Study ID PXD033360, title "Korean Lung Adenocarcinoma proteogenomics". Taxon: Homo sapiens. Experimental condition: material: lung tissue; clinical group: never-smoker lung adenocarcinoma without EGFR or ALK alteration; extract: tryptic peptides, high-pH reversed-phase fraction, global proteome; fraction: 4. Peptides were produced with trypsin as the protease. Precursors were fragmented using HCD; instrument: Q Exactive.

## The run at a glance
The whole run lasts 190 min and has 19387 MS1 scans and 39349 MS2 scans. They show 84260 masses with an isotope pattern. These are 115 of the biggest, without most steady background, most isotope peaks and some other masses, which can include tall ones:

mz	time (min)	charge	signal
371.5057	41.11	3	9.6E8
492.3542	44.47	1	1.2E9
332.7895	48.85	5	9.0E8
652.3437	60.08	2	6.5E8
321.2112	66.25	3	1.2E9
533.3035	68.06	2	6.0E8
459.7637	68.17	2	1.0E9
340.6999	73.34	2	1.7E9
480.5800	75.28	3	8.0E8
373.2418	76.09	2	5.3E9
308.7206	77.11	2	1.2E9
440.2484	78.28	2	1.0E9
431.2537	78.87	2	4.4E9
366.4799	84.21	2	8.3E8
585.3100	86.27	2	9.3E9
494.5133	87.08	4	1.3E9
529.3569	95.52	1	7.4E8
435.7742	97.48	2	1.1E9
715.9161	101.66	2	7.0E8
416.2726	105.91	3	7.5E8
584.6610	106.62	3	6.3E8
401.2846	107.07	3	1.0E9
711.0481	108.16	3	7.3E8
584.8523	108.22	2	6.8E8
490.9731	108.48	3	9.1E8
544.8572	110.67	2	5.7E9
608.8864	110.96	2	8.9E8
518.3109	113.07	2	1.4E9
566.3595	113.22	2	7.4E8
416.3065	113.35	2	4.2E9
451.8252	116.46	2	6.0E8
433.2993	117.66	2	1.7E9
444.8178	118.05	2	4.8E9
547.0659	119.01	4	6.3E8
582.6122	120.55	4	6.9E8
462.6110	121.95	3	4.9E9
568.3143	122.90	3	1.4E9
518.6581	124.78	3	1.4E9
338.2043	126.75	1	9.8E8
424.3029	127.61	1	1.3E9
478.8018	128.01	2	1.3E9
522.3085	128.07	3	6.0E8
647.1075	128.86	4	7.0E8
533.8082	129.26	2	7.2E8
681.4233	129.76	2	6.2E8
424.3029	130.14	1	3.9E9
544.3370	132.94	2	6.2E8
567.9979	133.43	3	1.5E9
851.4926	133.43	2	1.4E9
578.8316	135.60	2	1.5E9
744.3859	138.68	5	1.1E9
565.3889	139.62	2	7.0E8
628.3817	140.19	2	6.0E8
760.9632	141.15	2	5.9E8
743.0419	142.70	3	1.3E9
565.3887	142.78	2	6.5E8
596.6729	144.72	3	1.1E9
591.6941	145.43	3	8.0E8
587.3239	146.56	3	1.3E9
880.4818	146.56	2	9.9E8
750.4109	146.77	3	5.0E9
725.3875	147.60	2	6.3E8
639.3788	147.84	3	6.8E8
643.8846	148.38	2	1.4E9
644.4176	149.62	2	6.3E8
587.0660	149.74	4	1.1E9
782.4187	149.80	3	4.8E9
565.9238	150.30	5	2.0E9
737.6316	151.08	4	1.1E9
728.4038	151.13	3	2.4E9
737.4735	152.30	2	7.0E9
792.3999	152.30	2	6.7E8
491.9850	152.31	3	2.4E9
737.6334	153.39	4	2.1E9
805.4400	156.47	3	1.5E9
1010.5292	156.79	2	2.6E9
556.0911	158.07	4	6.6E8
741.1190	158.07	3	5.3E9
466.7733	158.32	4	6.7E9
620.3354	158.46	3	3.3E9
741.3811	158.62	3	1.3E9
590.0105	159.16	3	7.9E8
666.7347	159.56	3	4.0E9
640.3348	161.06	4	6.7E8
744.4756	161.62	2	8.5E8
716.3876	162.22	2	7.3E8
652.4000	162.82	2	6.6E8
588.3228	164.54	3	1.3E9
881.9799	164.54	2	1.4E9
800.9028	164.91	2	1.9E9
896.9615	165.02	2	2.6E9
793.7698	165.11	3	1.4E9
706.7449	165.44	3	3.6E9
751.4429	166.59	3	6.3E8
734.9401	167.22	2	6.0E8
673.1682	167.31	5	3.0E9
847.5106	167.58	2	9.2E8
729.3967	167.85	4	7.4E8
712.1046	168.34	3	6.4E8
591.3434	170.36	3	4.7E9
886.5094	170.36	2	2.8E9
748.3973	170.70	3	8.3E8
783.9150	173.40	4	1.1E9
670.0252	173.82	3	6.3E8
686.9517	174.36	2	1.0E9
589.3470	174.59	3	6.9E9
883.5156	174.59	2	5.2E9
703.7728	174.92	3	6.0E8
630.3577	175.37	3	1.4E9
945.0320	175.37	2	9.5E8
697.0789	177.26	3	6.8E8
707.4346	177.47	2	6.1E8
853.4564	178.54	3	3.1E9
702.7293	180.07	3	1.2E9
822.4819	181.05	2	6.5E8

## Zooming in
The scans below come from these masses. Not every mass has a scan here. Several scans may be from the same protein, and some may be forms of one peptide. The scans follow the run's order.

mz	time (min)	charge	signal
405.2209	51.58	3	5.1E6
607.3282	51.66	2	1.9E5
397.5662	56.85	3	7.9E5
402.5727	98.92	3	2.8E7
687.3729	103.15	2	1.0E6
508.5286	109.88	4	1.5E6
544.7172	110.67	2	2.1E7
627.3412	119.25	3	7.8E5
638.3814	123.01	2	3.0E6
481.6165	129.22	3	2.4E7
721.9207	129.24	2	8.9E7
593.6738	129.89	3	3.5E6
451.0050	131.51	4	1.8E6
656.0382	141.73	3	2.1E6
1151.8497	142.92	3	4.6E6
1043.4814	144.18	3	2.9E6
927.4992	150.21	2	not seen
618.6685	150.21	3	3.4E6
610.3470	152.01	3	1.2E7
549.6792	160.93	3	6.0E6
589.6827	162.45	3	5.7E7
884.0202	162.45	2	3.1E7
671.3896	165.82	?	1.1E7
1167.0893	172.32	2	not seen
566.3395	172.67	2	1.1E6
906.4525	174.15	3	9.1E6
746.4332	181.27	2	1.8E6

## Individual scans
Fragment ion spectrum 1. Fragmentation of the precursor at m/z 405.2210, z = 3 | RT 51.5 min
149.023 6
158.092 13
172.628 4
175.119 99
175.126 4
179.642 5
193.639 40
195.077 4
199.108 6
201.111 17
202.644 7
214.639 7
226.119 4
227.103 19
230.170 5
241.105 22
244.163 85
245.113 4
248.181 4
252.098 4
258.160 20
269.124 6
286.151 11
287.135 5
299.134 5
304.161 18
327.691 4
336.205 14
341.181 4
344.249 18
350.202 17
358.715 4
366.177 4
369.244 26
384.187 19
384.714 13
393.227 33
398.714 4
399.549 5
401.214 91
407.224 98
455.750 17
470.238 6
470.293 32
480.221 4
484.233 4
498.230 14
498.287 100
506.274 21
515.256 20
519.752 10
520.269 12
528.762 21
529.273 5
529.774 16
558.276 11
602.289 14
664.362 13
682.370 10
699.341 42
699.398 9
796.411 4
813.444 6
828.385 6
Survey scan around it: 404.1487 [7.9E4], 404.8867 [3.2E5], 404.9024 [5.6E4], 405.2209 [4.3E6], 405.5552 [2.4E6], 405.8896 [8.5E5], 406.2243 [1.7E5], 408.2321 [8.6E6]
Fragment annotation: y1-NH3+ 158.09 | y1+ 175.12 | b1++ 193.64 | int. EP-CO 199.11 | y3++ 201.11 | int. EP 227.10 | tag ion 230.17 | b2++ 258.16 | y2-H2O+ 286.15 | y2-NH3+ 287.14 | int. PSN 299.13 | y2+ 304.16 | b4++ 350.20 | y3-NH3+ 384.19 | b5-NH3++ 398.71 | prec-NH3+++ 399.55 | y3+ 401.21 | b5++ 407.22 | b6++ 455.75 | y4-NH3+ 498.23 | b2-NH3+ 498.29 | y4+ 515.26 | b7++ 520.27 | y5+ 602.29 | b4-NH3+ 682.37 | y6+ 699.34 | b4+ 699.40 | b5-NH3+ 796.41 | b5+ 813.44 | y7+ 828.39
First choice: [+229.1629]-REPSNPER (99%)
Protein: Eukaryotic translation initiation factor 4B (EIF4B, P23588)

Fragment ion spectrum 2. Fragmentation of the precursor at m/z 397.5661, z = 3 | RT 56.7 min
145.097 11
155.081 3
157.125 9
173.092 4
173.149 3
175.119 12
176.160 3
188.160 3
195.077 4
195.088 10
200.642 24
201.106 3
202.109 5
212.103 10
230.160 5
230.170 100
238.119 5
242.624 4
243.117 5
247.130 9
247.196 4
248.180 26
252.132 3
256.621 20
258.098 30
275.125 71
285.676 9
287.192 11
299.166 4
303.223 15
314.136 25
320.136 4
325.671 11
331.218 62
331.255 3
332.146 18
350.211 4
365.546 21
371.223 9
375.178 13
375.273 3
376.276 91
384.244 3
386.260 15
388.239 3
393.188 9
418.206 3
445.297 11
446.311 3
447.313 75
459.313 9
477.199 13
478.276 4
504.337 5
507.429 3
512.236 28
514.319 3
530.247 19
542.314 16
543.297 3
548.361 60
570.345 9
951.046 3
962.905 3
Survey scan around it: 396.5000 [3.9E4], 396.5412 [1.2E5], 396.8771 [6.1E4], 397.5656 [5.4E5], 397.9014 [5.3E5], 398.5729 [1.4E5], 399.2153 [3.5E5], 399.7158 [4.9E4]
Fragment annotation: int. TA-CO 145.10 | int. GP 155.08 | int. TA 173.09 | int. HG 195.09 | tag ion 230.17 | a2+ 247.13 | b5-H2O++ 256.62 | b2+ 275.13 | b3-H2O+ 314.14 | b3+ 332.15 | y1+ 376.28 | int. HGPT 393.19 | y2+ 447.31 | b5-H2O+ 512.24 | b5+ 530.25 | y3+ 548.36
First choice: HHGPTITAK[+229.1629] (99%)
Protein: Protein AMBP (AMBP, P02760)

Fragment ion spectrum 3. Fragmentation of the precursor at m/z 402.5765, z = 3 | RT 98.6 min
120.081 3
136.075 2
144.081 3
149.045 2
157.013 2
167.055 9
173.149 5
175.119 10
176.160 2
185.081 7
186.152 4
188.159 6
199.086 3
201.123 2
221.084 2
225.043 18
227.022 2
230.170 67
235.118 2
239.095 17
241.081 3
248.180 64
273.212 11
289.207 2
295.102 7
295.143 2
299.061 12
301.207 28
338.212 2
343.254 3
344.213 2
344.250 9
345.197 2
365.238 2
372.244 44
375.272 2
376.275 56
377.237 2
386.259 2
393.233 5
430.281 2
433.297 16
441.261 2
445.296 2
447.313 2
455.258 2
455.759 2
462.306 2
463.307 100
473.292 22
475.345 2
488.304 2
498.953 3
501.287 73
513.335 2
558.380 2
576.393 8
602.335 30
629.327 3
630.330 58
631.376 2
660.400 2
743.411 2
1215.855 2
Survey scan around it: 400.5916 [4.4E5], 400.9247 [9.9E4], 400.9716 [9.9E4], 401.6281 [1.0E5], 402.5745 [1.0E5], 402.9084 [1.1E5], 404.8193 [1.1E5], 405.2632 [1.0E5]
Fragment annotation: int. LS 201.12 | tag ion 230.17 | a1+ 273.21 | b1+ 301.21 | y4-H2O++ 344.21 | a2+ 344.25 | b2+ 372.24 | y1+ 376.28 | y2-H2O+ 445.30 | y2+ 463.31 | a3+ 473.29 | b3+ 501.29 | y3-H2O+ 558.38 | y3+ 576.39 | a4+ 602.34 | b4+ 630.33 | b5+ 743.41
First choice: [+229.1629]-AAEELSK[+229.1629] (99%)
Protein: Programmed cell death 6-interacting protein (PDCD6IP, Q8WUM4)

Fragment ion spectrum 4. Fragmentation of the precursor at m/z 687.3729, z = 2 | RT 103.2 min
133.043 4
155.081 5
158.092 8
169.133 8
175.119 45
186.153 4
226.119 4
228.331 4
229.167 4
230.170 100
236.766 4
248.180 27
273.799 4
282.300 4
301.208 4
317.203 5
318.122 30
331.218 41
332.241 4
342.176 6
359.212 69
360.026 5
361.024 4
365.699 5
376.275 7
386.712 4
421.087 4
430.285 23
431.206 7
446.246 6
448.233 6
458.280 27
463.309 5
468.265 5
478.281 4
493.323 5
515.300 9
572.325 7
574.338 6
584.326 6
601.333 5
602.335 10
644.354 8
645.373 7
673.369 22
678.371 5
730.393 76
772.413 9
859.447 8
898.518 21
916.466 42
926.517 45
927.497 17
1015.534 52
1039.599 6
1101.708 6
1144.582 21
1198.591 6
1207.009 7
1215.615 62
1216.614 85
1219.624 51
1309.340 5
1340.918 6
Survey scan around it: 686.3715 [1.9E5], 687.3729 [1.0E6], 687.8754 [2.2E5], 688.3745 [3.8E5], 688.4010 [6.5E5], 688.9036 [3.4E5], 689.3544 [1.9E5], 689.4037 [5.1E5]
Fragment annotation: immonium C(cam) 133.04 | int. GP 155.08 | y1-NH3+ 158.09 | y1+ 175.12 | int. AGP 226.12 | tag ion 230.17 | y2-NH3+ 318.12 | a1+ 331.22 | b1+ 359.21 | y7++ 386.71 | a2+ 430.29 | y3-NH3+ 431.21 | y3+ 448.23 | b2+ 458.28 | b3+ 515.30 | a4+ 574.34 | b4-H2O+ 584.33 | b4+ 602.34 | y5+ 644.35 | a5+ 645.37 | b5+ 673.37 | prec-H2O++ 678.37 | b6+ 730.39 | y7+ 772.41 | y8+ 859.45 | a8+ 898.52 | y9+ 916.47 | b8+ 926.52 | y10+ 1015.53 | b9+ 1039.60
First choice: [+229.1629]-EVGSAGPVIC[+57.0215]R (99%)
Protein: Proton myo-inositol cotransporter (SLC2A13, Q96QE2)

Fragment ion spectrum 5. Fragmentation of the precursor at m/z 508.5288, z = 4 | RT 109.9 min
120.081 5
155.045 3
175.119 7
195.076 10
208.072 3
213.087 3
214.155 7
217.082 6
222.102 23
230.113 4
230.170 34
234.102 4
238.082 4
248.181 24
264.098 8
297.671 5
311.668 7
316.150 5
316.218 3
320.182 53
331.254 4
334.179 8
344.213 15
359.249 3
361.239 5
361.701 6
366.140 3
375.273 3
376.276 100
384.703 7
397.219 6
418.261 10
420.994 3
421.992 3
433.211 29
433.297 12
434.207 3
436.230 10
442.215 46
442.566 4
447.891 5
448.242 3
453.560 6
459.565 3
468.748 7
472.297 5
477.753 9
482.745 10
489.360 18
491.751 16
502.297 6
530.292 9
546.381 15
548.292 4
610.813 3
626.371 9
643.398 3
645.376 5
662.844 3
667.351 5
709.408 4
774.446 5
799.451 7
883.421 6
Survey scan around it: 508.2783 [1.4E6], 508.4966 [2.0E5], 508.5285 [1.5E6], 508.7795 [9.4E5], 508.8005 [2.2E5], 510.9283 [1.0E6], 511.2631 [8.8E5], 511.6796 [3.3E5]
Fragment annotation: int. TD 217.08 | tag ion 230.17 | int. TDV 316.15 | a1+ 316.22 | b3++ 334.18 | b1+ 344.21 | y1-NH3+ 359.25 | y1+ 376.28 | b4++ 384.70 | b5-H2O++ 433.21 | b5++ 442.22 | b6-H2O++ 482.75 | y2+ 489.36 | b6++ 491.75 | a2+ 502.30 | b2+ 530.29 | y3+ 546.38 | b7++ 548.29 | y4-NH3+ 643.40 | b3+ 667.35 | b5+ 883.42
First choice: [+229.1629]-NWHTDVIEM[+15.9949]NGIK[+229.1629] (90%)
Protein: Active breakpoint cluster region-related protein (ABR, Q12979)

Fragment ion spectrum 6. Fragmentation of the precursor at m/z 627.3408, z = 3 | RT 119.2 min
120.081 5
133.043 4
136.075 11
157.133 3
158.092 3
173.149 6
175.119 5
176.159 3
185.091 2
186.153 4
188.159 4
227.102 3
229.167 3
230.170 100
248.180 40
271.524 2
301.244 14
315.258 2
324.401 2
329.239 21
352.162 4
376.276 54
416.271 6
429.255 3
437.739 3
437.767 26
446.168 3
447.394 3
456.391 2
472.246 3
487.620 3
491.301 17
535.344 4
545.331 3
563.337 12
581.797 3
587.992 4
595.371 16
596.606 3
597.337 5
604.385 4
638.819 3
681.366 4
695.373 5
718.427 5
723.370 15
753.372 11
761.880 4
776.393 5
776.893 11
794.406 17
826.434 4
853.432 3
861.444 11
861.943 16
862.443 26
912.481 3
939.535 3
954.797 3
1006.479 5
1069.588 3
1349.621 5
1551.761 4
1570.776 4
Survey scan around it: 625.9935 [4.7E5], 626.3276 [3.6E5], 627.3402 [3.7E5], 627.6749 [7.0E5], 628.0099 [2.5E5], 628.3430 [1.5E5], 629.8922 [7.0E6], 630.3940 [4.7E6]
Fragment annotation: immonium F 120.08 | immonium C(cam) 133.04 | tag ion 230.17 | a1+ 301.24 | b1+ 329.24 | y1+ 376.28 | b2+ 416.27 | y5-NH3++ 429.26 | y5++ 437.77 | y2+ 491.30 | a3+ 535.34 | b3-H2O+ 545.33 | b3+ 563.34 | b8++ 581.80 | y3+ 604.39 | b9++ 638.82 | a4+ 695.37 | y4+ 718.43 | b4+ 723.37 | y11++ 776.39 | b5+ 794.41 | b7+ 1006.48 | y7-NH3+ 1069.59 | y11+ 1551.76
First choice: [+229.1629]-VSFC[+57.0215]APDRNLDK[+229.1629] (99%)
Protein: Numb-like protein (NUMBL, Q9Y6R0)

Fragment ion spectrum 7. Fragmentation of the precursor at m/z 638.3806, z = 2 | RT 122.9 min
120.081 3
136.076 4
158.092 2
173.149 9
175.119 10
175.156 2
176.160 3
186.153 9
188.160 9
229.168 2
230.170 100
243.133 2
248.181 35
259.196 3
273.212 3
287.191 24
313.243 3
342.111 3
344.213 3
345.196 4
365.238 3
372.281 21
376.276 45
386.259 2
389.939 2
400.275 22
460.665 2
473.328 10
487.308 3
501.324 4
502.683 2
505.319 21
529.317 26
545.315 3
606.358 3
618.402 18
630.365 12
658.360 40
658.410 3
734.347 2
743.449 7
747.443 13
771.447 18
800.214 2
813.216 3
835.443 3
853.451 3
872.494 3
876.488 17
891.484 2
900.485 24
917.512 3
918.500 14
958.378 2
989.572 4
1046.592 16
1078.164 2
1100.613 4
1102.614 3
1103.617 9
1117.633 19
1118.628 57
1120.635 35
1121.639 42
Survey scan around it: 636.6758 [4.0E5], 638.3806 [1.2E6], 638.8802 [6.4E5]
Fragment annotation: tag ion 230.17 | a1+ 259.20 | b1+ 287.19 | a2+ 372.28 | y1+ 376.28 | b2+ 400.28 | y2-H2O+ 487.31 | a3+ 501.32 | y2+ 505.32 | b3+ 529.32 | y3+ 618.40 | a4+ 630.37 | b4+ 658.36 | a5+ 743.45 | y4+ 747.44 | b5+ 771.45 | a6+ 872.49 | y5+ 876.49 | b6+ 900.49 | y6+ 989.57
First choice: [+229.1629]-GIEELEK[+229.1629] (99%)
Protein: Spastin (SPAST, Q9UBP0)

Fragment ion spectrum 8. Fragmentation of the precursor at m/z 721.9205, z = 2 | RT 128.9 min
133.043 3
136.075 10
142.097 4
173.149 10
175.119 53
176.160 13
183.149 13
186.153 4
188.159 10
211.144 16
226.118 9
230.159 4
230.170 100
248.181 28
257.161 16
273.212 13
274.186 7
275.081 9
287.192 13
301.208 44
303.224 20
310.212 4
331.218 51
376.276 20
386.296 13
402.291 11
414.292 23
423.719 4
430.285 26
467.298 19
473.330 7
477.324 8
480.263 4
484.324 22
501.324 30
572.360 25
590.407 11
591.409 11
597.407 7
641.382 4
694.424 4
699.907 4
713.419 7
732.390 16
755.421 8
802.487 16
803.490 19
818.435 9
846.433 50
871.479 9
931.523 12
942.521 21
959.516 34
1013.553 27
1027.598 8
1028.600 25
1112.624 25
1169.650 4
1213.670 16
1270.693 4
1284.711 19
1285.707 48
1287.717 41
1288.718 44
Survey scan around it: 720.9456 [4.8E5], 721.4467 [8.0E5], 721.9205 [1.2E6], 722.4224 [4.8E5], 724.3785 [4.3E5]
Fragment annotation: immonium C(cam) 133.04 | y1+ 175.12 | int. LP-CO 183.15 | int. LP 211.14 | tag ion 230.17 | y2-NH3+ 257.16 | y2+ 274.19 | int. C[+57.0215]N 275.08 | a1+ 303.22 | int. PIV 310.21 | b1+ 331.22 | a2+ 402.29 | b2+ 430.29 | y4-NH3+ 467.30 | a3+ 473.33 | y4+ 484.32 | b3+ 501.32 | b4+ 572.36 | y5+ 597.41 | y6-NH3+ 694.42 | b5+ 732.39 | a6+ 818.44 | b6+ 846.43 | y7+ 871.48 | a7+ 931.52 | y8+ 942.52 | b7+ 959.52 | y9+ 1013.55 | y10+ 1112.62 | b9+ 1169.65
First choice: [+229.1629]-TVAAC[+57.0215]NLPIVR (99%)
Protein: Protein AMBP (AMBP, P02760)

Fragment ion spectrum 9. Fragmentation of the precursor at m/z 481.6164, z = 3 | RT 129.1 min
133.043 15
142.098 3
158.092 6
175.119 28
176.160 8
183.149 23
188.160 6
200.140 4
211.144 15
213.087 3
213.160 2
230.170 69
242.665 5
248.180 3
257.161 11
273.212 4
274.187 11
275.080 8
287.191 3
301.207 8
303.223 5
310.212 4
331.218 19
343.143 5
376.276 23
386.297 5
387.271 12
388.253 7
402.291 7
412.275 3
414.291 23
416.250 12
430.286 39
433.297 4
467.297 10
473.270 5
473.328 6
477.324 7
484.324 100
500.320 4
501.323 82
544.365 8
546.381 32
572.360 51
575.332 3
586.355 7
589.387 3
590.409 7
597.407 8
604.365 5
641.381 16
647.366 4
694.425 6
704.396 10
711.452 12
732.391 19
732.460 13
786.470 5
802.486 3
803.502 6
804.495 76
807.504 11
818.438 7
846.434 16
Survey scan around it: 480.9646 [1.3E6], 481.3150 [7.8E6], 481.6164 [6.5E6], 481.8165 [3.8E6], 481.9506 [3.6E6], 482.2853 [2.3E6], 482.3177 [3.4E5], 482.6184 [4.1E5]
The same neutral mass as scan 8, at another charge and at about the same time. Shared peaks include scan 8's b3+, b4+, b5+, b6+, y1+, y2+, y4+ and y5+.
Fragment annotation: immonium C(cam) 133.04 | y1-NH3+ 158.09 | y1+ 175.12 | int. LP-CO 183.15 | int. LP 211.14 | int. IV 213.16 | tag ion 230.17 | y4++ 242.67 | y2-NH3+ 257.16 | y2+ 274.19 | int. C[+57.0215]N 275.08 | a1+ 303.22 | int. PIV 310.21 | b1+ 331.22 | y3+ 387.27 | a2+ 402.29 | b2-H2O+ 412.28 | b2+ 430.29 | y4-NH3+ 467.30 | a3+ 473.33 | y4+ 484.32 | b3+ 501.32 | a4+ 544.37 | b4+ 572.36 | y5+ 597.41 | y6-NH3+ 694.43 | a5+ 704.40 | y6+ 711.45 | b5+ 732.39 | a6+ 818.44 | b6+ 846.43
First choice: [+229.1629]-TVAAC[+57.0215]NLPIVR (99%)
Protein: Protein AMBP (AMBP, P02760)

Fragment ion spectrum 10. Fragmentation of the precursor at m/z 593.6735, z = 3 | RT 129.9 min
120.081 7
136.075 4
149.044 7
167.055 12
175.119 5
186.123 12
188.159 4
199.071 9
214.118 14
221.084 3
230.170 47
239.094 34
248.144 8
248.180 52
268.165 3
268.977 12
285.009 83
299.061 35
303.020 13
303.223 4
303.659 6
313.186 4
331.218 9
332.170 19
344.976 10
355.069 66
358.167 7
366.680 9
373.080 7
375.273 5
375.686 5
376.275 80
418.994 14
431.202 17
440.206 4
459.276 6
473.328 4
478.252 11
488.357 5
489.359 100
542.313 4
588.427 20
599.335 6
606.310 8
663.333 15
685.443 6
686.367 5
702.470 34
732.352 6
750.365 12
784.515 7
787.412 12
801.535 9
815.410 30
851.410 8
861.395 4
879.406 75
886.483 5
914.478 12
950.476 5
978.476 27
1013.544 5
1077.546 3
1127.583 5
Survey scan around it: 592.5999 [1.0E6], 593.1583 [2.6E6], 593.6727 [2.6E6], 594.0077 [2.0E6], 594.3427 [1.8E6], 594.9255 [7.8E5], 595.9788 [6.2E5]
Fragment annotation: tag ion 230.17 | a1+ 303.22 | int. VVN 313.19 | b1+ 331.22 | y1+ 376.28 | b2+ 478.25 | y2+ 489.36 | b3-CH4SO+ 542.31 | y3+ 588.43 | b4-CH4SO+ 599.34 | b3+ 606.31 | b4+ 663.33 | y4-NH3+ 685.44 | b5-CH4SO+ 686.37 | y4+ 702.47 | b5-H2O+ 732.35 | b5+ 750.37 | y5-NH3+ 784.52 | y5+ 801.54 | b6-CH4SO+ 815.41 | a6+ 851.41 | b6-H2O+ 861.40 | b6+ 879.41 | b7-CH4SO+ 914.48 | a7+ 950.48 | b7+ 978.48 | b8-CH4SO+ 1013.54 | b8+ 1077.55 | b9-CH4SO+ 1127.58
First choice: [+229.1629]-TM[+15.9949]QGSEVVNVLK[+229.1629] (99%)
Protein: Programmed cell death 6-interacting protein (PDCD6IP, Q8WUM4)

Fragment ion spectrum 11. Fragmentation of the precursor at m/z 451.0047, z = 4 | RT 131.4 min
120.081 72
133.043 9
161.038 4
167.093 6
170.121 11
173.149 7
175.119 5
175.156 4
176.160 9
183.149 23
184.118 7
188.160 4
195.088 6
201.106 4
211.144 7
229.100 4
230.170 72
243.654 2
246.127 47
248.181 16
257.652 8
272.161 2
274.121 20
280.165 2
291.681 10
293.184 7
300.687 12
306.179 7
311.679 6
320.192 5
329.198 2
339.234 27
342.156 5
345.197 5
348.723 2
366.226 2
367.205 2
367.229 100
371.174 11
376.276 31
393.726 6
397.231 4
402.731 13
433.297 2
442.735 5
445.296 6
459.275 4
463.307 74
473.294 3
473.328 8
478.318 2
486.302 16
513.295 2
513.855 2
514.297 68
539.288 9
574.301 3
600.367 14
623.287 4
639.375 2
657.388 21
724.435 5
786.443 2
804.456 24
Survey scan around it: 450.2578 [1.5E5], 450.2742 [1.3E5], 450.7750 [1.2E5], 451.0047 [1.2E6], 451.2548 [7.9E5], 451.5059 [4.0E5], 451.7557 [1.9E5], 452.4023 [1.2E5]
Fragment annotation: immonium F 120.08 | immonium C(cam) 133.04 | int. GH-CO 167.09 | int. PI-CO 183.15 | b1++ 184.12 | int. GH 195.09 | int. PI 211.14 | tag ion 230.17 | int. IC[+57.0215]-CO 246.13 | b2++ 257.65 | int. IC[+57.0215] 274.12 | y3-H2O++ 291.68 | y3++ 300.69 | b3++ 306.18 | y4-H2O++ 320.19 | y4++ 329.20 | a1+ 339.23 | int. FGH 342.16 | b1+ 367.23 | int. PIC[+57.0215] 371.17 | y1+ 376.28 | y5-H2O++ 393.73 | y5++ 402.73 | b5++ 442.74 | y2-H2O+ 445.30 | y6++ 459.28 | y2+ 463.31 | a2+ 486.30 | b2+ 514.30 | y7++ 539.29 | y3+ 600.37 | y4-H2O+ 639.38 | y4+ 657.39 | b4+ 724.44 | y5-H2O+ 786.44 | y5+ 804.46
First choice: [+229.1629]-HFPIC[+57.0215]IFGHSK[+229.1629] (99%)
Protein: Phosphofurin acidic cluster sorting protein 2 (PACS2, Q86VP3)

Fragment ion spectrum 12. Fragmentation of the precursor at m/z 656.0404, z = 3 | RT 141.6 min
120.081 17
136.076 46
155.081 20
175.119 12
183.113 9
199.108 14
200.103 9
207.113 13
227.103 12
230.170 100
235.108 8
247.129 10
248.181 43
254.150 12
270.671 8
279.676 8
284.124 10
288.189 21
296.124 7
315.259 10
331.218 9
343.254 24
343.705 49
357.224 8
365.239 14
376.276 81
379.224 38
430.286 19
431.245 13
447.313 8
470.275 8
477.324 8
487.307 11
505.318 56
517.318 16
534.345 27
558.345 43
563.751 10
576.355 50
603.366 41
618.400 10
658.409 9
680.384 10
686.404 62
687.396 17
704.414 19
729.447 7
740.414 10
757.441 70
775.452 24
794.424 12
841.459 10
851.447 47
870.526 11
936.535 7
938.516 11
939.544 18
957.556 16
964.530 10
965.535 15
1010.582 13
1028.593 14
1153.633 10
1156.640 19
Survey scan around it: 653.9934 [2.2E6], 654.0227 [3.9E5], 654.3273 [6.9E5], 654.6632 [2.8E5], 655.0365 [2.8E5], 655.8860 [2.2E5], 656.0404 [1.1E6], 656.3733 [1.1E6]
Fragment annotation: immonium Y 136.08 | int. QA 200.10 | int. AY-CO 207.11 | tag ion 230.17 | int. AY 235.11 | y3-H2O++ 279.68 | a1+ 315.26 | b1+ 343.25 | y4-H2O++ 343.71 | y1+ 376.28 | y5-H2O++ 379.22 | b2+ 430.29 | y2-H2O+ 487.31 | y2+ 505.32 | b3+ 558.35 | y3+ 576.36 | a4+ 658.41 | b4+ 686.40 | y4+ 704.41 | a5+ 729.45 | b5-NH3+ 740.41 | b5+ 757.44 | y5+ 775.45 | b6+ 870.53 | y6+ 938.52 | b7-H2O+ 939.54 | b7+ 957.56 | b8-H2O+ 1010.58 | b8+ 1028.59
First choice: [+229.1629]-ISQQALSAYAQAEK[+229.1629] (99%)
Protein: Tetratricopeptide repeat protein 5 (TTC5, Q8N0Z6)

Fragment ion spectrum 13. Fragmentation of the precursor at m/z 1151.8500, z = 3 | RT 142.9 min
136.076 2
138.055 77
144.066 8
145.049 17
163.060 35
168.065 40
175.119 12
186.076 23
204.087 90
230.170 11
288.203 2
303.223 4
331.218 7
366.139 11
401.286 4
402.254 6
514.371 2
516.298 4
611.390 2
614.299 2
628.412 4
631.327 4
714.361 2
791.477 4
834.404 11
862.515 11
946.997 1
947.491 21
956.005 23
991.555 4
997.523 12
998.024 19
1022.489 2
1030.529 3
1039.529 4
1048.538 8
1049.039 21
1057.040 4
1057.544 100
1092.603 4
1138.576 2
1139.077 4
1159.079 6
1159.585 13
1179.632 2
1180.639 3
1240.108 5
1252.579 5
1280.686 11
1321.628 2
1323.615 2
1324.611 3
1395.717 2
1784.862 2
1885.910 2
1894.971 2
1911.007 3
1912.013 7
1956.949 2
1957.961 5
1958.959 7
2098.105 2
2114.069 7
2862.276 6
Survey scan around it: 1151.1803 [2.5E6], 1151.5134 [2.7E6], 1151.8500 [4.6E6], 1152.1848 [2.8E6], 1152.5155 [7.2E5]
Fragment annotation: immonium Y 136.08 | HexNAc fragment 138.06 | HexNAc fragment 144.07 | HexNAc-2H2O 168.07 | y1+ 175.12 | HexNAc-H2O 186.08 | HexNAc 204.09 | tag ion 230.17 | y2+ 288.20 | a1+ 303.22 | b1+ 331.22 | HexHexNAc 366.14 | y3+ 401.29 | b2+ 402.25 | y4+ 514.37 | b3+ 516.30 | y5-NH3+ 611.39 | b4-NH3+ 614.30 | y5+ 628.41 | b4+ 631.33 | b5-H2O+ 714.36 | y6+ 791.48 | y7+ 862.52 | Y0++ 956.01 | y8+ 991.56 | Y1++ 1057.54 | y9+ 1092.60 | Y2++ 1159.08 | Y2++ iso1 1159.59 | y10+ 1179.63 | y10+ iso1 1180.64 | Y3++ 1240.11 | y11+ 1280.69 | y12+ 1395.72 | Y0+ 1911.01 | Y0+ iso1 1912.01 | Y1+ 2114.07
First choice: [+229.1629]-TAN[+1540.5285]DTSTEAYNLLLR at M+2 (90%)
Protein: Laminin subunit gamma-1 (LAMC1, P11047)

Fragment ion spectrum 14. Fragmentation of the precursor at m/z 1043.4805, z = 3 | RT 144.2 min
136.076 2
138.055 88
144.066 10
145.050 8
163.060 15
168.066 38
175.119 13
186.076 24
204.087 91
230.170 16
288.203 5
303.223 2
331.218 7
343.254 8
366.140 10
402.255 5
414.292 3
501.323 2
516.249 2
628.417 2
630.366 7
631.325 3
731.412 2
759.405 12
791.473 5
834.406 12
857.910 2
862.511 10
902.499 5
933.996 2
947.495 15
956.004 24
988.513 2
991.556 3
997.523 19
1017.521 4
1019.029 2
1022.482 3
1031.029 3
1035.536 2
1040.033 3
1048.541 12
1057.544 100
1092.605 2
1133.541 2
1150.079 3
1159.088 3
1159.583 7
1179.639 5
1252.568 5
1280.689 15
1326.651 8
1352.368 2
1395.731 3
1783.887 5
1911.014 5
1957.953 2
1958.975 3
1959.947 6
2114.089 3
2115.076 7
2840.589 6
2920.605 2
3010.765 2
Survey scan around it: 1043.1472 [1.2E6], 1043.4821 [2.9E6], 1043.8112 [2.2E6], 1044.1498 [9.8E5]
Fragment annotation: immonium Y 136.08 | HexNAc fragment 138.06 | HexNAc fragment 144.07 | HexNAc-2H2O 168.07 | y1+ 175.12 | HexNAc-H2O 186.08 | HexNAc 204.09 | tag ion 230.17 | y2+ 288.20 | a1+ 303.22 | b1+ 331.22 | HexHexNAc 366.14 | b2+ 402.26 | y5+ 628.42 | b4+ 631.33 | y6+ 791.47 | y7+ 862.51 | Y0++ 956.00 | y8+ 991.56 | Y1++ 1057.54 | y9+ 1092.61 | Y2++ 1159.09 | Y2++ iso1 1159.58 | y10+ 1179.64 | y11+ 1280.69 | Y0+ 1911.01 | Y1+ 2114.09 | Y1+ iso1 2115.08
First choice: [+229.1629]-TAN[+1216.4229]DTSTEAYNLLLR at M+1 (90%)
Protein: Laminin subunit gamma-1 (LAMC1, P11047)

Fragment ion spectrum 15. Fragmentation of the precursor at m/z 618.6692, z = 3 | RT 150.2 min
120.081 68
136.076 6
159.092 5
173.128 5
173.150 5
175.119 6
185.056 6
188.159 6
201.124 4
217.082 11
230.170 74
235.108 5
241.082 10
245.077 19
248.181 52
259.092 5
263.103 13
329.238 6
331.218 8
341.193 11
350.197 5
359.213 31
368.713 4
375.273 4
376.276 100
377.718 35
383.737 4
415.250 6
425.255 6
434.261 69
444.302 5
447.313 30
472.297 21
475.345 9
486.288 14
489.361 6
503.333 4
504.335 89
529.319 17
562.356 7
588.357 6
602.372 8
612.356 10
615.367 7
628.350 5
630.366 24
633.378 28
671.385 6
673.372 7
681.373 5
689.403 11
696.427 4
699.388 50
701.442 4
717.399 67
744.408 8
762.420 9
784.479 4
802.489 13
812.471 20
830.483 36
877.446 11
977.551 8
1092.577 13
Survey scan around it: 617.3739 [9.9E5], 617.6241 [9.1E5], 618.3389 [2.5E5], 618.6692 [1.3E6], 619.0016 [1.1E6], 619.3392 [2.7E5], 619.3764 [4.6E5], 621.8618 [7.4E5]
Fragment annotation: immonium F 120.08 | int. SL-CO 173.13 | int. SL 201.12 | int. DE-CO 217.08 | tag ion 230.17 | int. FD-CO 235.11 | int. EE-H2O 241.08 | int. DE 245.08 | int. EE 259.09 | int. FD 263.10 | a1+ 331.22 | b1+ 359.21 | y1+ 376.28 | a2+ 444.30 | y2+ 447.31 | b2+ 472.30 | y3+ 504.34 | b3+ 529.32 | a4+ 602.37 | b4-H2O+ 612.36 | y4-H2O+ 615.37 | b4+ 630.37 | y4+ 633.38 | a5+ 689.40 | b5-H2O+ 699.39 | b5+ 717.40 | y5-H2O+ 744.41 | y5+ 762.42 | a6+ 802.49 | b6-H2O+ 812.47 | b6+ 830.48 | y6+ 877.45 | b7+ 977.55 | b8+ 1092.58
First choice: [+229.1629]-EIGTSLFDEEGAK[+229.1629] (99%)
Protein: Phosphoglycerate kinase 1 (PGK1, P00558)

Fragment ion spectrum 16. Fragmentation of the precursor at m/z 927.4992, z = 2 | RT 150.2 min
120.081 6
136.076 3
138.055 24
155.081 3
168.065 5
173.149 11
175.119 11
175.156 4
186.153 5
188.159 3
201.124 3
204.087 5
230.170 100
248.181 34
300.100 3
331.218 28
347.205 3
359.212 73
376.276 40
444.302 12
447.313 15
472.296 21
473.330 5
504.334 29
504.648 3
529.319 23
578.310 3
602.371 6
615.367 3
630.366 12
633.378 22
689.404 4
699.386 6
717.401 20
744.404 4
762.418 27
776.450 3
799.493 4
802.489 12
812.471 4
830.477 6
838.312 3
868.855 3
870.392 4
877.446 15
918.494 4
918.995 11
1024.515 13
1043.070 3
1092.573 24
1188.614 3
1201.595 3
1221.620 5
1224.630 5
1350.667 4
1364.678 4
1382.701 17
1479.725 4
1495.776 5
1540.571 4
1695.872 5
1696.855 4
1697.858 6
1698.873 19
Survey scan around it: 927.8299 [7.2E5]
The same neutral mass as scan 15, in a different charge state and at about the same time. The peaks in common include that scan's b6+, b8+, y1+, y2+, y3+, y4+, y5+ and y6+.
Fragment annotation: immonium F 120.08 | int. SL 201.12 | tag ion 230.17 | a1+ 331.22 | b1+ 359.21 | y1+ 376.28 | a2+ 444.30 | y2+ 447.31 | b2+ 472.30 | y3+ 504.33 | b3+ 529.32 | a4+ 602.37 | y4-H2O+ 615.37 | b4+ 630.37 | y4+ 633.38 | a5+ 689.40 | b5-H2O+ 699.39 | b5+ 717.40 | y5-H2O+ 744.40 | y5+ 762.42 | a6+ 802.49 | b6-H2O+ 812.47 | b6+ 830.48 | y6+ 877.45 | prec-H2O++ 918.49 | y7+ 1024.52 | b8+ 1092.57 | b9+ 1221.62 | y9+ 1224.63 | b10+ 1350.67 | y11-H2O+ 1364.68 | y11+ 1382.70 | y12+ 1495.78
First choice: [+229.1629]-EIGTSLFDEEGAK[+229.1629] (99%)
Protein: Phosphoglycerate kinase 1 (PGK1, P00558)

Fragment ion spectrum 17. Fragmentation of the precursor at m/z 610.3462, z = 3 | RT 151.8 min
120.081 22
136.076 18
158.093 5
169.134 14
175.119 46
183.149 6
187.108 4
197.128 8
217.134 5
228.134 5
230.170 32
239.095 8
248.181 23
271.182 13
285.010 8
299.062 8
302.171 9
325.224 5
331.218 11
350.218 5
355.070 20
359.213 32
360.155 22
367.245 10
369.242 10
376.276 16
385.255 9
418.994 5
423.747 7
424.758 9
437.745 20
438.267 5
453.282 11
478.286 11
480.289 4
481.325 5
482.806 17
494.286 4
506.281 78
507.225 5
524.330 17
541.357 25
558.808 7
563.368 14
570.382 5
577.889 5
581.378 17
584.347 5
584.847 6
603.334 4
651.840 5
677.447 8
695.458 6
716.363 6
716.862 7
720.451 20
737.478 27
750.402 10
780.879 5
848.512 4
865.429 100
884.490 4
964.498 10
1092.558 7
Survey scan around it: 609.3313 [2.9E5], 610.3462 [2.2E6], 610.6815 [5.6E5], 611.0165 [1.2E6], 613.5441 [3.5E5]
Fragment annotation: immonium F 120.08 | y1-NH3+ 158.09 | int. PV-CO 169.13 | y1+ 175.12 | int. PV 197.13 | int. VQ 228.13 | tag ion 230.17 | y4++ 271.18 | y2+ 331.22 | b1+ 359.21 | int. PFD 360.16 | int. PLR 367.25 | y6++ 369.24 | y7-NH3++ 424.76 | a2+ 478.29 | y8++ 482.81 | b2+ 506.28 | int. FPFD 507.23 | y4-NH3+ 524.33 | y4+ 541.36 | int. PVPLR 563.37 | b3+ 603.33 | y6-NH3+ 720.45 | y6+ 737.48 | b4+ 750.40 | y7-NH3+ 848.51 | b5+ 865.43 | b6+ 964.50 | b7+ 1092.56
First choice: [+229.1629]-EFPFDVQPVPLRR (99%)
Protein: Axin interactor, dorsalization-associated protein (AIDA, Q96BJ3)

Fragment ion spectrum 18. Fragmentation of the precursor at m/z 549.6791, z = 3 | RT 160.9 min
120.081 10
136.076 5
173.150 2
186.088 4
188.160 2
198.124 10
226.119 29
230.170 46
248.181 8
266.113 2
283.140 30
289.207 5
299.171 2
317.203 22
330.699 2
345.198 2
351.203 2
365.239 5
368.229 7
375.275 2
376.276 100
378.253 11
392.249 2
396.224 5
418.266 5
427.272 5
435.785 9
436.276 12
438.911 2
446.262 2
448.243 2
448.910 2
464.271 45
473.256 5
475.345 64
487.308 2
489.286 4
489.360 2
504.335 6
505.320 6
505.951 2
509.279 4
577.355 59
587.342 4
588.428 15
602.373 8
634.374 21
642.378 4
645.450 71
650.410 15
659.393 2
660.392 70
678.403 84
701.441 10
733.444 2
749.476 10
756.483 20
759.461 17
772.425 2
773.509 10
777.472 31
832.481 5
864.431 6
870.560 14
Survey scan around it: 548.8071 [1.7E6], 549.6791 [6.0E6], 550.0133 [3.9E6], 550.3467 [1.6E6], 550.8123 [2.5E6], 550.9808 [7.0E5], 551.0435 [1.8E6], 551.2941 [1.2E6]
Fragment annotation: immonium F 120.08 | int. QG 186.09 | int. PQ-CO 198.12 | int. PQ 226.12 | tag ion 230.17 | int. PQG 283.14 | a1+ 289.21 | int. QGL 299.17 | b1+ 317.20 | y1+ 376.28 | int. PQGL 396.22 | y6-NH3++ 427.27 | y6++ 435.79 | a2+ 436.28 | b2-H2O+ 446.26 | b2+ 464.27 | y2+ 475.35 | b3+ 577.36 | y3+ 588.43 | y4+ 645.45 | a4+ 650.41 | b4-H2O+ 660.39 | b4+ 678.40 | a5+ 749.48 | y5-NH3+ 756.48 | b5-H2O+ 759.46 | y5+ 773.51 | b5+ 777.47 | y6+ 870.56
First choice: [+229.1629]-SFLTVPQGLVK[+229.1629] (99%)
Protein: Glomulin (GLMN, Q92990)

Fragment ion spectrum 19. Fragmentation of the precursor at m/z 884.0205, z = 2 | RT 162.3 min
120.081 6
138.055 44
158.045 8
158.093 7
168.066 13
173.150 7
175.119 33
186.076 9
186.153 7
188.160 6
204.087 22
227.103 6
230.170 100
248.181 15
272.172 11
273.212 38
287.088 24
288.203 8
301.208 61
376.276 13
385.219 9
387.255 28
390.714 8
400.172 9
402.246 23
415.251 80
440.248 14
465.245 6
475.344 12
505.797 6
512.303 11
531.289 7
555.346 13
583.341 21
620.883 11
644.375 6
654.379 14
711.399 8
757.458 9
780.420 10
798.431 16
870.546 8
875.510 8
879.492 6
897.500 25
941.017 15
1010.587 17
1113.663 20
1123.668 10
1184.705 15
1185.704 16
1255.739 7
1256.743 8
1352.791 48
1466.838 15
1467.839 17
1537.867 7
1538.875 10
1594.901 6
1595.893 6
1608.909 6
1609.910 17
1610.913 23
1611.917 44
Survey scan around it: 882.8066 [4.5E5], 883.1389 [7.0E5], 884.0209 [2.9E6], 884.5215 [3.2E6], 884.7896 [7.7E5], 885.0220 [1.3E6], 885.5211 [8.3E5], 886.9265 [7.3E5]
Fragment annotation: y1-NH3+ 158.09 | y1+ 175.12 | tag ion 230.17 | a1+ 273.21 | y2+ 288.20 | b1+ 301.21 | y3-NH3+ 385.22 | a2+ 387.26 | y3+ 402.25 | b2+ 415.25 | b3+ 512.30 | y4+ 531.29 | a4+ 555.35 | b4+ 583.34 | y5+ 644.38 | b5+ 654.38 | b6+ 711.40 | y6+ 757.46 | b7-H2O+ 780.42 | b7+ 798.43 | y7+ 870.55 | prec-NH3++ 875.51 | b8-H2O+ 879.49 | b8+ 897.50 | b9+ 1010.59 | y10+ 1113.66 | b10+ 1123.67 | y11+ 1184.71 | y11+ iso1 1185.70 | y12+ 1255.74 | y12+ iso1 1256.74 | y13+ 1352.79 | y14+ 1466.84 | y14+ iso1 1467.84
First choice: [+229.1629]-ANPAAGSVILLENLR (99%)
Protein: Phosphoglycerate kinase 1 (PGK1, P00558)

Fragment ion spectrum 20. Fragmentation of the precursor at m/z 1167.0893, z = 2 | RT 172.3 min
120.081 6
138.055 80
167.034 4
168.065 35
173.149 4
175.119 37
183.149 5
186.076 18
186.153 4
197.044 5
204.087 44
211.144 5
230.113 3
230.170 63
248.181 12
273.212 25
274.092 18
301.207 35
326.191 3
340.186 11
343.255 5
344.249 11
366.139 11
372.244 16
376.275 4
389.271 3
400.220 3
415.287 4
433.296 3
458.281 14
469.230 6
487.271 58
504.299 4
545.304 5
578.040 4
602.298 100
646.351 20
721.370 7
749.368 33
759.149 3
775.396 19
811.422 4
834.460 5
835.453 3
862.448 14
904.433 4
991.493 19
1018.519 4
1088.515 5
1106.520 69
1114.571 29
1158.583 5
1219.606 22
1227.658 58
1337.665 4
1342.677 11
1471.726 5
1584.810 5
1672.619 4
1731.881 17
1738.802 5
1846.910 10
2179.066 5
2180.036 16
Fragment annotation: immonium F 120.08 | y1+ 175.12 | int. LP-CO 183.15 | int. LP 211.14 | int. TGA 230.11 | tag ion 230.17 | a1+ 273.21 | b1+ 301.21 | int. PLE 340.19 | a2+ 344.25 | b2+ 372.24 | y3-NH3+ 400.22 | int. PLEE 469.23 | b3+ 487.27 | y5+ 545.30 | b4+ 602.30 | y6+ 646.35 | a5+ 721.37 | b5+ 749.37 | y7+ 775.40 | a6+ 834.46 | b6+ 862.45 | y8+ 904.43 | b7+ 991.49 | b8-H2O+ 1088.52 | b8+ 1106.52 | y10+ 1114.57 | prec-NH3++ 1158.58 | b9+ 1219.61 | y11+ 1227.66 | y12+ 1342.68 | y13+ 1471.73 | y14+ 1584.81 | y15+ 1731.88 | y16+ 1846.91
First choice: [+229.1629]-AADDFLEDLPLEETGAIER (99%)
Protein: Interferon-induced protein 44-like (IFI44L, Q53G44)

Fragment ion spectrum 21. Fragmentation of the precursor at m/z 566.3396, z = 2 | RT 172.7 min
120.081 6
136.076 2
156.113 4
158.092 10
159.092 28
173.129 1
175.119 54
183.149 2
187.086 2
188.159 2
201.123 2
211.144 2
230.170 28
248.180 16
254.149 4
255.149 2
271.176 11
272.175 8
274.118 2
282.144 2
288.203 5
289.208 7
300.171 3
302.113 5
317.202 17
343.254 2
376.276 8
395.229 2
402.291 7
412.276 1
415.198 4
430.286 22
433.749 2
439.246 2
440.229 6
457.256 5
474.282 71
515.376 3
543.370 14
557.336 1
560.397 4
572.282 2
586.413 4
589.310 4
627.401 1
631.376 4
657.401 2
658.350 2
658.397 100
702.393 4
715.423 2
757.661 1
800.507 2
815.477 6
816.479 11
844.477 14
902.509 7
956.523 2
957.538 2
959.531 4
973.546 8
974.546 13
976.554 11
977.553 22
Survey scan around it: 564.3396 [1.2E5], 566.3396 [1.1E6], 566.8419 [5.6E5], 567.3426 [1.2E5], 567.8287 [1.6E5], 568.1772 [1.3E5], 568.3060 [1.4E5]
Fragment annotation: y1-NH3+ 158.09 | immonium W 159.09 | y1+ 175.12 | tag ion 230.17 | y2-NH3+ 271.18 | int. WL-CO 272.18 | int. DW-CO 274.12 | y2+ 288.20 | a1+ 289.21 | int. WL 300.17 | int. DW 302.11 | b1+ 317.20 | a2+ 402.29 | b2-H2O+ 412.28 | int. LDW 415.20 | b2+ 430.29 | y3-NH3+ 457.26 | y3+ 474.28 | a3+ 515.38 | b3+ 543.37 | prec-H2O++ 557.34 | y4-NH3+ 572.28 | y4+ 589.31 | b4+ 658.40 | y5+ 702.39 | y6+ 815.48 | a5+ 816.48 | b5+ 844.48
First choice: [+229.1629]-SLLDWLR (99%)
Protein: Chromodomain-helicase-DNA-binding protein 6 (CHD6, Q8TD26)

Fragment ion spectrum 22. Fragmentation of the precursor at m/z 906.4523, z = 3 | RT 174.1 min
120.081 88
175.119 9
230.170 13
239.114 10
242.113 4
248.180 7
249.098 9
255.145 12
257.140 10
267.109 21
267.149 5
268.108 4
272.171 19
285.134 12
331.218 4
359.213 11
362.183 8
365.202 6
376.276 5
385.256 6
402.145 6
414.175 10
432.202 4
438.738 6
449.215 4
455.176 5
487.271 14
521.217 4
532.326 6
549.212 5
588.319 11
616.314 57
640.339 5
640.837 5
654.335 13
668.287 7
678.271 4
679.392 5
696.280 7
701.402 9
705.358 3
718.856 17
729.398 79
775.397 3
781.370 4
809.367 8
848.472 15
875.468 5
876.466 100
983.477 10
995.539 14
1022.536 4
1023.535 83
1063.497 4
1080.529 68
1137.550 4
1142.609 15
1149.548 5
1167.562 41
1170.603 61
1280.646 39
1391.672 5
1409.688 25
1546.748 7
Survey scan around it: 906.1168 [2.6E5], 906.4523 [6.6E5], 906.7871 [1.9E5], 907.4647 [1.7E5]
Fragment annotation: immonium F 120.08 | y1+ 175.12 | tag ion 230.17 | int. HE-CO 239.11 | int. SPG 242.11 | int. HE-H2O 249.10 | y2-NH3+ 255.15 | int. FH-CO 257.14 | int. HE 267.11 | y2+ 272.17 | int. FH 285.13 | a1+ 331.22 | b1+ 359.21 | y3+ 385.26 | int. PGSC[+57.0215] 402.15 | int. FHE 414.18 | int. FFH 432.20 | int. C[+57.0215]FF 455.18 | b2+ 487.27 | y4+ 532.33 | int. PGSC[+57.0215]F 549.21 | a3+ 588.32 | b3+ 616.31 | b8++ 654.34 | y5+ 679.39 | int. PGSC[+57.0215]FF 696.28 | a4+ 701.40 | b9++ 718.86 | b4+ 729.40 | b10++ 775.40 | a5+ 848.47 | b5+ 876.47 | y8+ 983.48 | a6+ 995.54 | b6+ 1023.54 | y9-NH3+ 1063.50 | y9+ 1080.53 | a7+ 1142.61 | y10-H2O+ 1149.55 | y10+ 1167.56 | b7+ 1170.60 | y11+ 1280.65 | y12-H2O+ 1391.67 | y12+ 1409.69 | y13+ 1546.75
First choice: [+229.1629]-EQELFFFHELSPGSC[+57.0215]FFLPR at M+1 (99%)
Protein: Threonine--tRNA ligase, mitochondrial (TARS2, Q9BW92)

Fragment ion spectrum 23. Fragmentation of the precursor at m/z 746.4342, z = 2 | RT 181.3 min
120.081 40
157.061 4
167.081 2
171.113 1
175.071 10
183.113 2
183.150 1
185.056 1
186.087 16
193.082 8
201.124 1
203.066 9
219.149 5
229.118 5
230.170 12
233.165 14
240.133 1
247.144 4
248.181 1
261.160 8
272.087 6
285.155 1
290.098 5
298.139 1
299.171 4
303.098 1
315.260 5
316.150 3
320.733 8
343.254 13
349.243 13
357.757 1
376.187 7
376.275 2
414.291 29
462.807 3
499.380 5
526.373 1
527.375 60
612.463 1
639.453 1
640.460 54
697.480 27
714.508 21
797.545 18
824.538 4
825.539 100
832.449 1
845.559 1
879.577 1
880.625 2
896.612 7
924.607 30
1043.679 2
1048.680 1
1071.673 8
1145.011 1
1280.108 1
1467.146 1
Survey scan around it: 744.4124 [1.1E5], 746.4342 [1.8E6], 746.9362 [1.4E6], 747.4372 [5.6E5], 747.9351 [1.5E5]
Fragment annotation: immonium F 120.08 | int. LG 171.11 | y2-H2O+ 175.07 | int. DS-H2O 185.06 | int. GQ 186.09 | y2+ 193.08 | int. LD-CO 201.12 | int. DS 203.07 | int. VF-CO 219.15 | int. LD 229.12 | tag ion 230.17 | int. FL-CO 233.17 | int. VF 247.14 | int. FL 261.16 | int. GQV 285.16 | y3-H2O+ 290.10 | int. LDS-H2O 298.14 | int. LGQ 299.17 | a1+ 315.26 | int. LDS 316.15 | b1+ 343.25 | int. FLD 376.19 | b2+ 414.29 | a3+ 499.38 | b3+ 527.38 | a4+ 612.46 | b4+ 640.46 | b5+ 697.48 | a6+ 797.55 | b6+ 825.54 | a7+ 896.61 | b7+ 924.61 | a8+ 1043.68 | b8+ 1071.67
First choice: [+229.1629]-LALLGQVFLDSS (99%)
Protein: ER degradation-enhancing alpha-mannosidase-like protein 2 (EDEM2, Q9BV94)

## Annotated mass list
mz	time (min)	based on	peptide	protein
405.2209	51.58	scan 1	[+229.1629]-REPSNPER	EIF4B
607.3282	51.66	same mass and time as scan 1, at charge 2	[+229.1629]-REPSNPER	EIF4B
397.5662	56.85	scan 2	HHGPTITAK[+229.1629]	AMBP
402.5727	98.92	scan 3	[+229.1629]-AAEELSK[+229.1629]	PDCD6IP
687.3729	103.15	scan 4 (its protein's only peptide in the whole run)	[+229.1629]-EVGSAGPVIC[+57.0215]R	SLC2A13 (rests on one peptide)
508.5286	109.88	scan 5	[+229.1629]-NWHTDVIEM[+15.9949]NGIK[+229.1629]	ABR
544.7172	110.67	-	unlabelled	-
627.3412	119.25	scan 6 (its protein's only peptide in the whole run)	[+229.1629]-VSFC[+57.0215]APDRNLDK[+229.1629]	NUMBL (rests on one peptide)
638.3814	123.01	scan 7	[+229.1629]-GIEELEK[+229.1629]	SPAST
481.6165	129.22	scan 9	[+229.1629]-TVAAC[+57.0215]NLPIVR	AMBP
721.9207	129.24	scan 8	[+229.1629]-TVAAC[+57.0215]NLPIVR	AMBP
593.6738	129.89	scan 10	[+229.1629]-TM[+15.9949]QGSEVVNVLK[+229.1629]	PDCD6IP
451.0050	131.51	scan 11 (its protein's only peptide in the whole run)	[+229.1629]-HFPIC[+57.0215]IFGHSK[+229.1629]	PACS2 (rests on one peptide)
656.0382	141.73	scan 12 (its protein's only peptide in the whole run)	[+229.1629]-ISQQALSAYAQAEK[+229.1629]	TTC5 (rests on one peptide)
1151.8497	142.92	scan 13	[+229.1629]-TAN[+1540.5285]DTSTEAYNLLLR at M+2	LAMC1
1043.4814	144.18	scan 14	[+229.1629]-TAN[+1216.4229]DTSTEAYNLLLR at M+1	LAMC1
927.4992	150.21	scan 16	[+229.1629]-EIGTSLFDEEGAK[+229.1629]	PGK1
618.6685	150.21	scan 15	[+229.1629]-EIGTSLFDEEGAK[+229.1629]	PGK1
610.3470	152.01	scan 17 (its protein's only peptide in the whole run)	[+229.1629]-EFPFDVQPVPLRR	AIDA (rests on one peptide)
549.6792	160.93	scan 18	[+229.1629]-SFLTVPQGLVK[+229.1629]	GLMN
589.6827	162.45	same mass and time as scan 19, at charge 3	[+229.1629]-ANPAAGSVILLENLR	PGK1
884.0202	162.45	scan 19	[+229.1629]-ANPAAGSVILLENLR	PGK1
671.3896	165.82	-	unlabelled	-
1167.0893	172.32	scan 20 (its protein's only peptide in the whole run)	[+229.1629]-AADDFLEDLPLEETGAIER	IFI44L (rests on one peptide)
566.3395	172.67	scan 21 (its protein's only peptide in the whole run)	[+229.1629]-SLLDWLR	CHD6 (rests on one peptide)
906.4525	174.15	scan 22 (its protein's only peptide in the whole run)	[+229.1629]-EQELFFFHELSPGSC[+57.0215]FFLPR at M+1	TARS2 (rests on one peptide)
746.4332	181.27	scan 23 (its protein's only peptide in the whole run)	[+229.1629]-LALLGQVFLDSS	EDEM2 (rests on one peptide)

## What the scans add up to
- Scans 2, 8 and 9: 2 peptides of Protein AMBP (AMBP, P02760). These scans cover residues 141-149 and 283-293 of its 352 residues.
- Scans 3 and 10: 2 peptides of Programmed cell death 6-interacting protein (PDCD6IP, Q8WUM4). These scans cover residues 42-48 and 542-553 of its 868 residues.
- Scans 15, 16 and 19: 2 peptides of Phosphoglycerate kinase 1 (PGK1, P00558). These scans cover residues 109-123 and 252-264 of its 417 residues.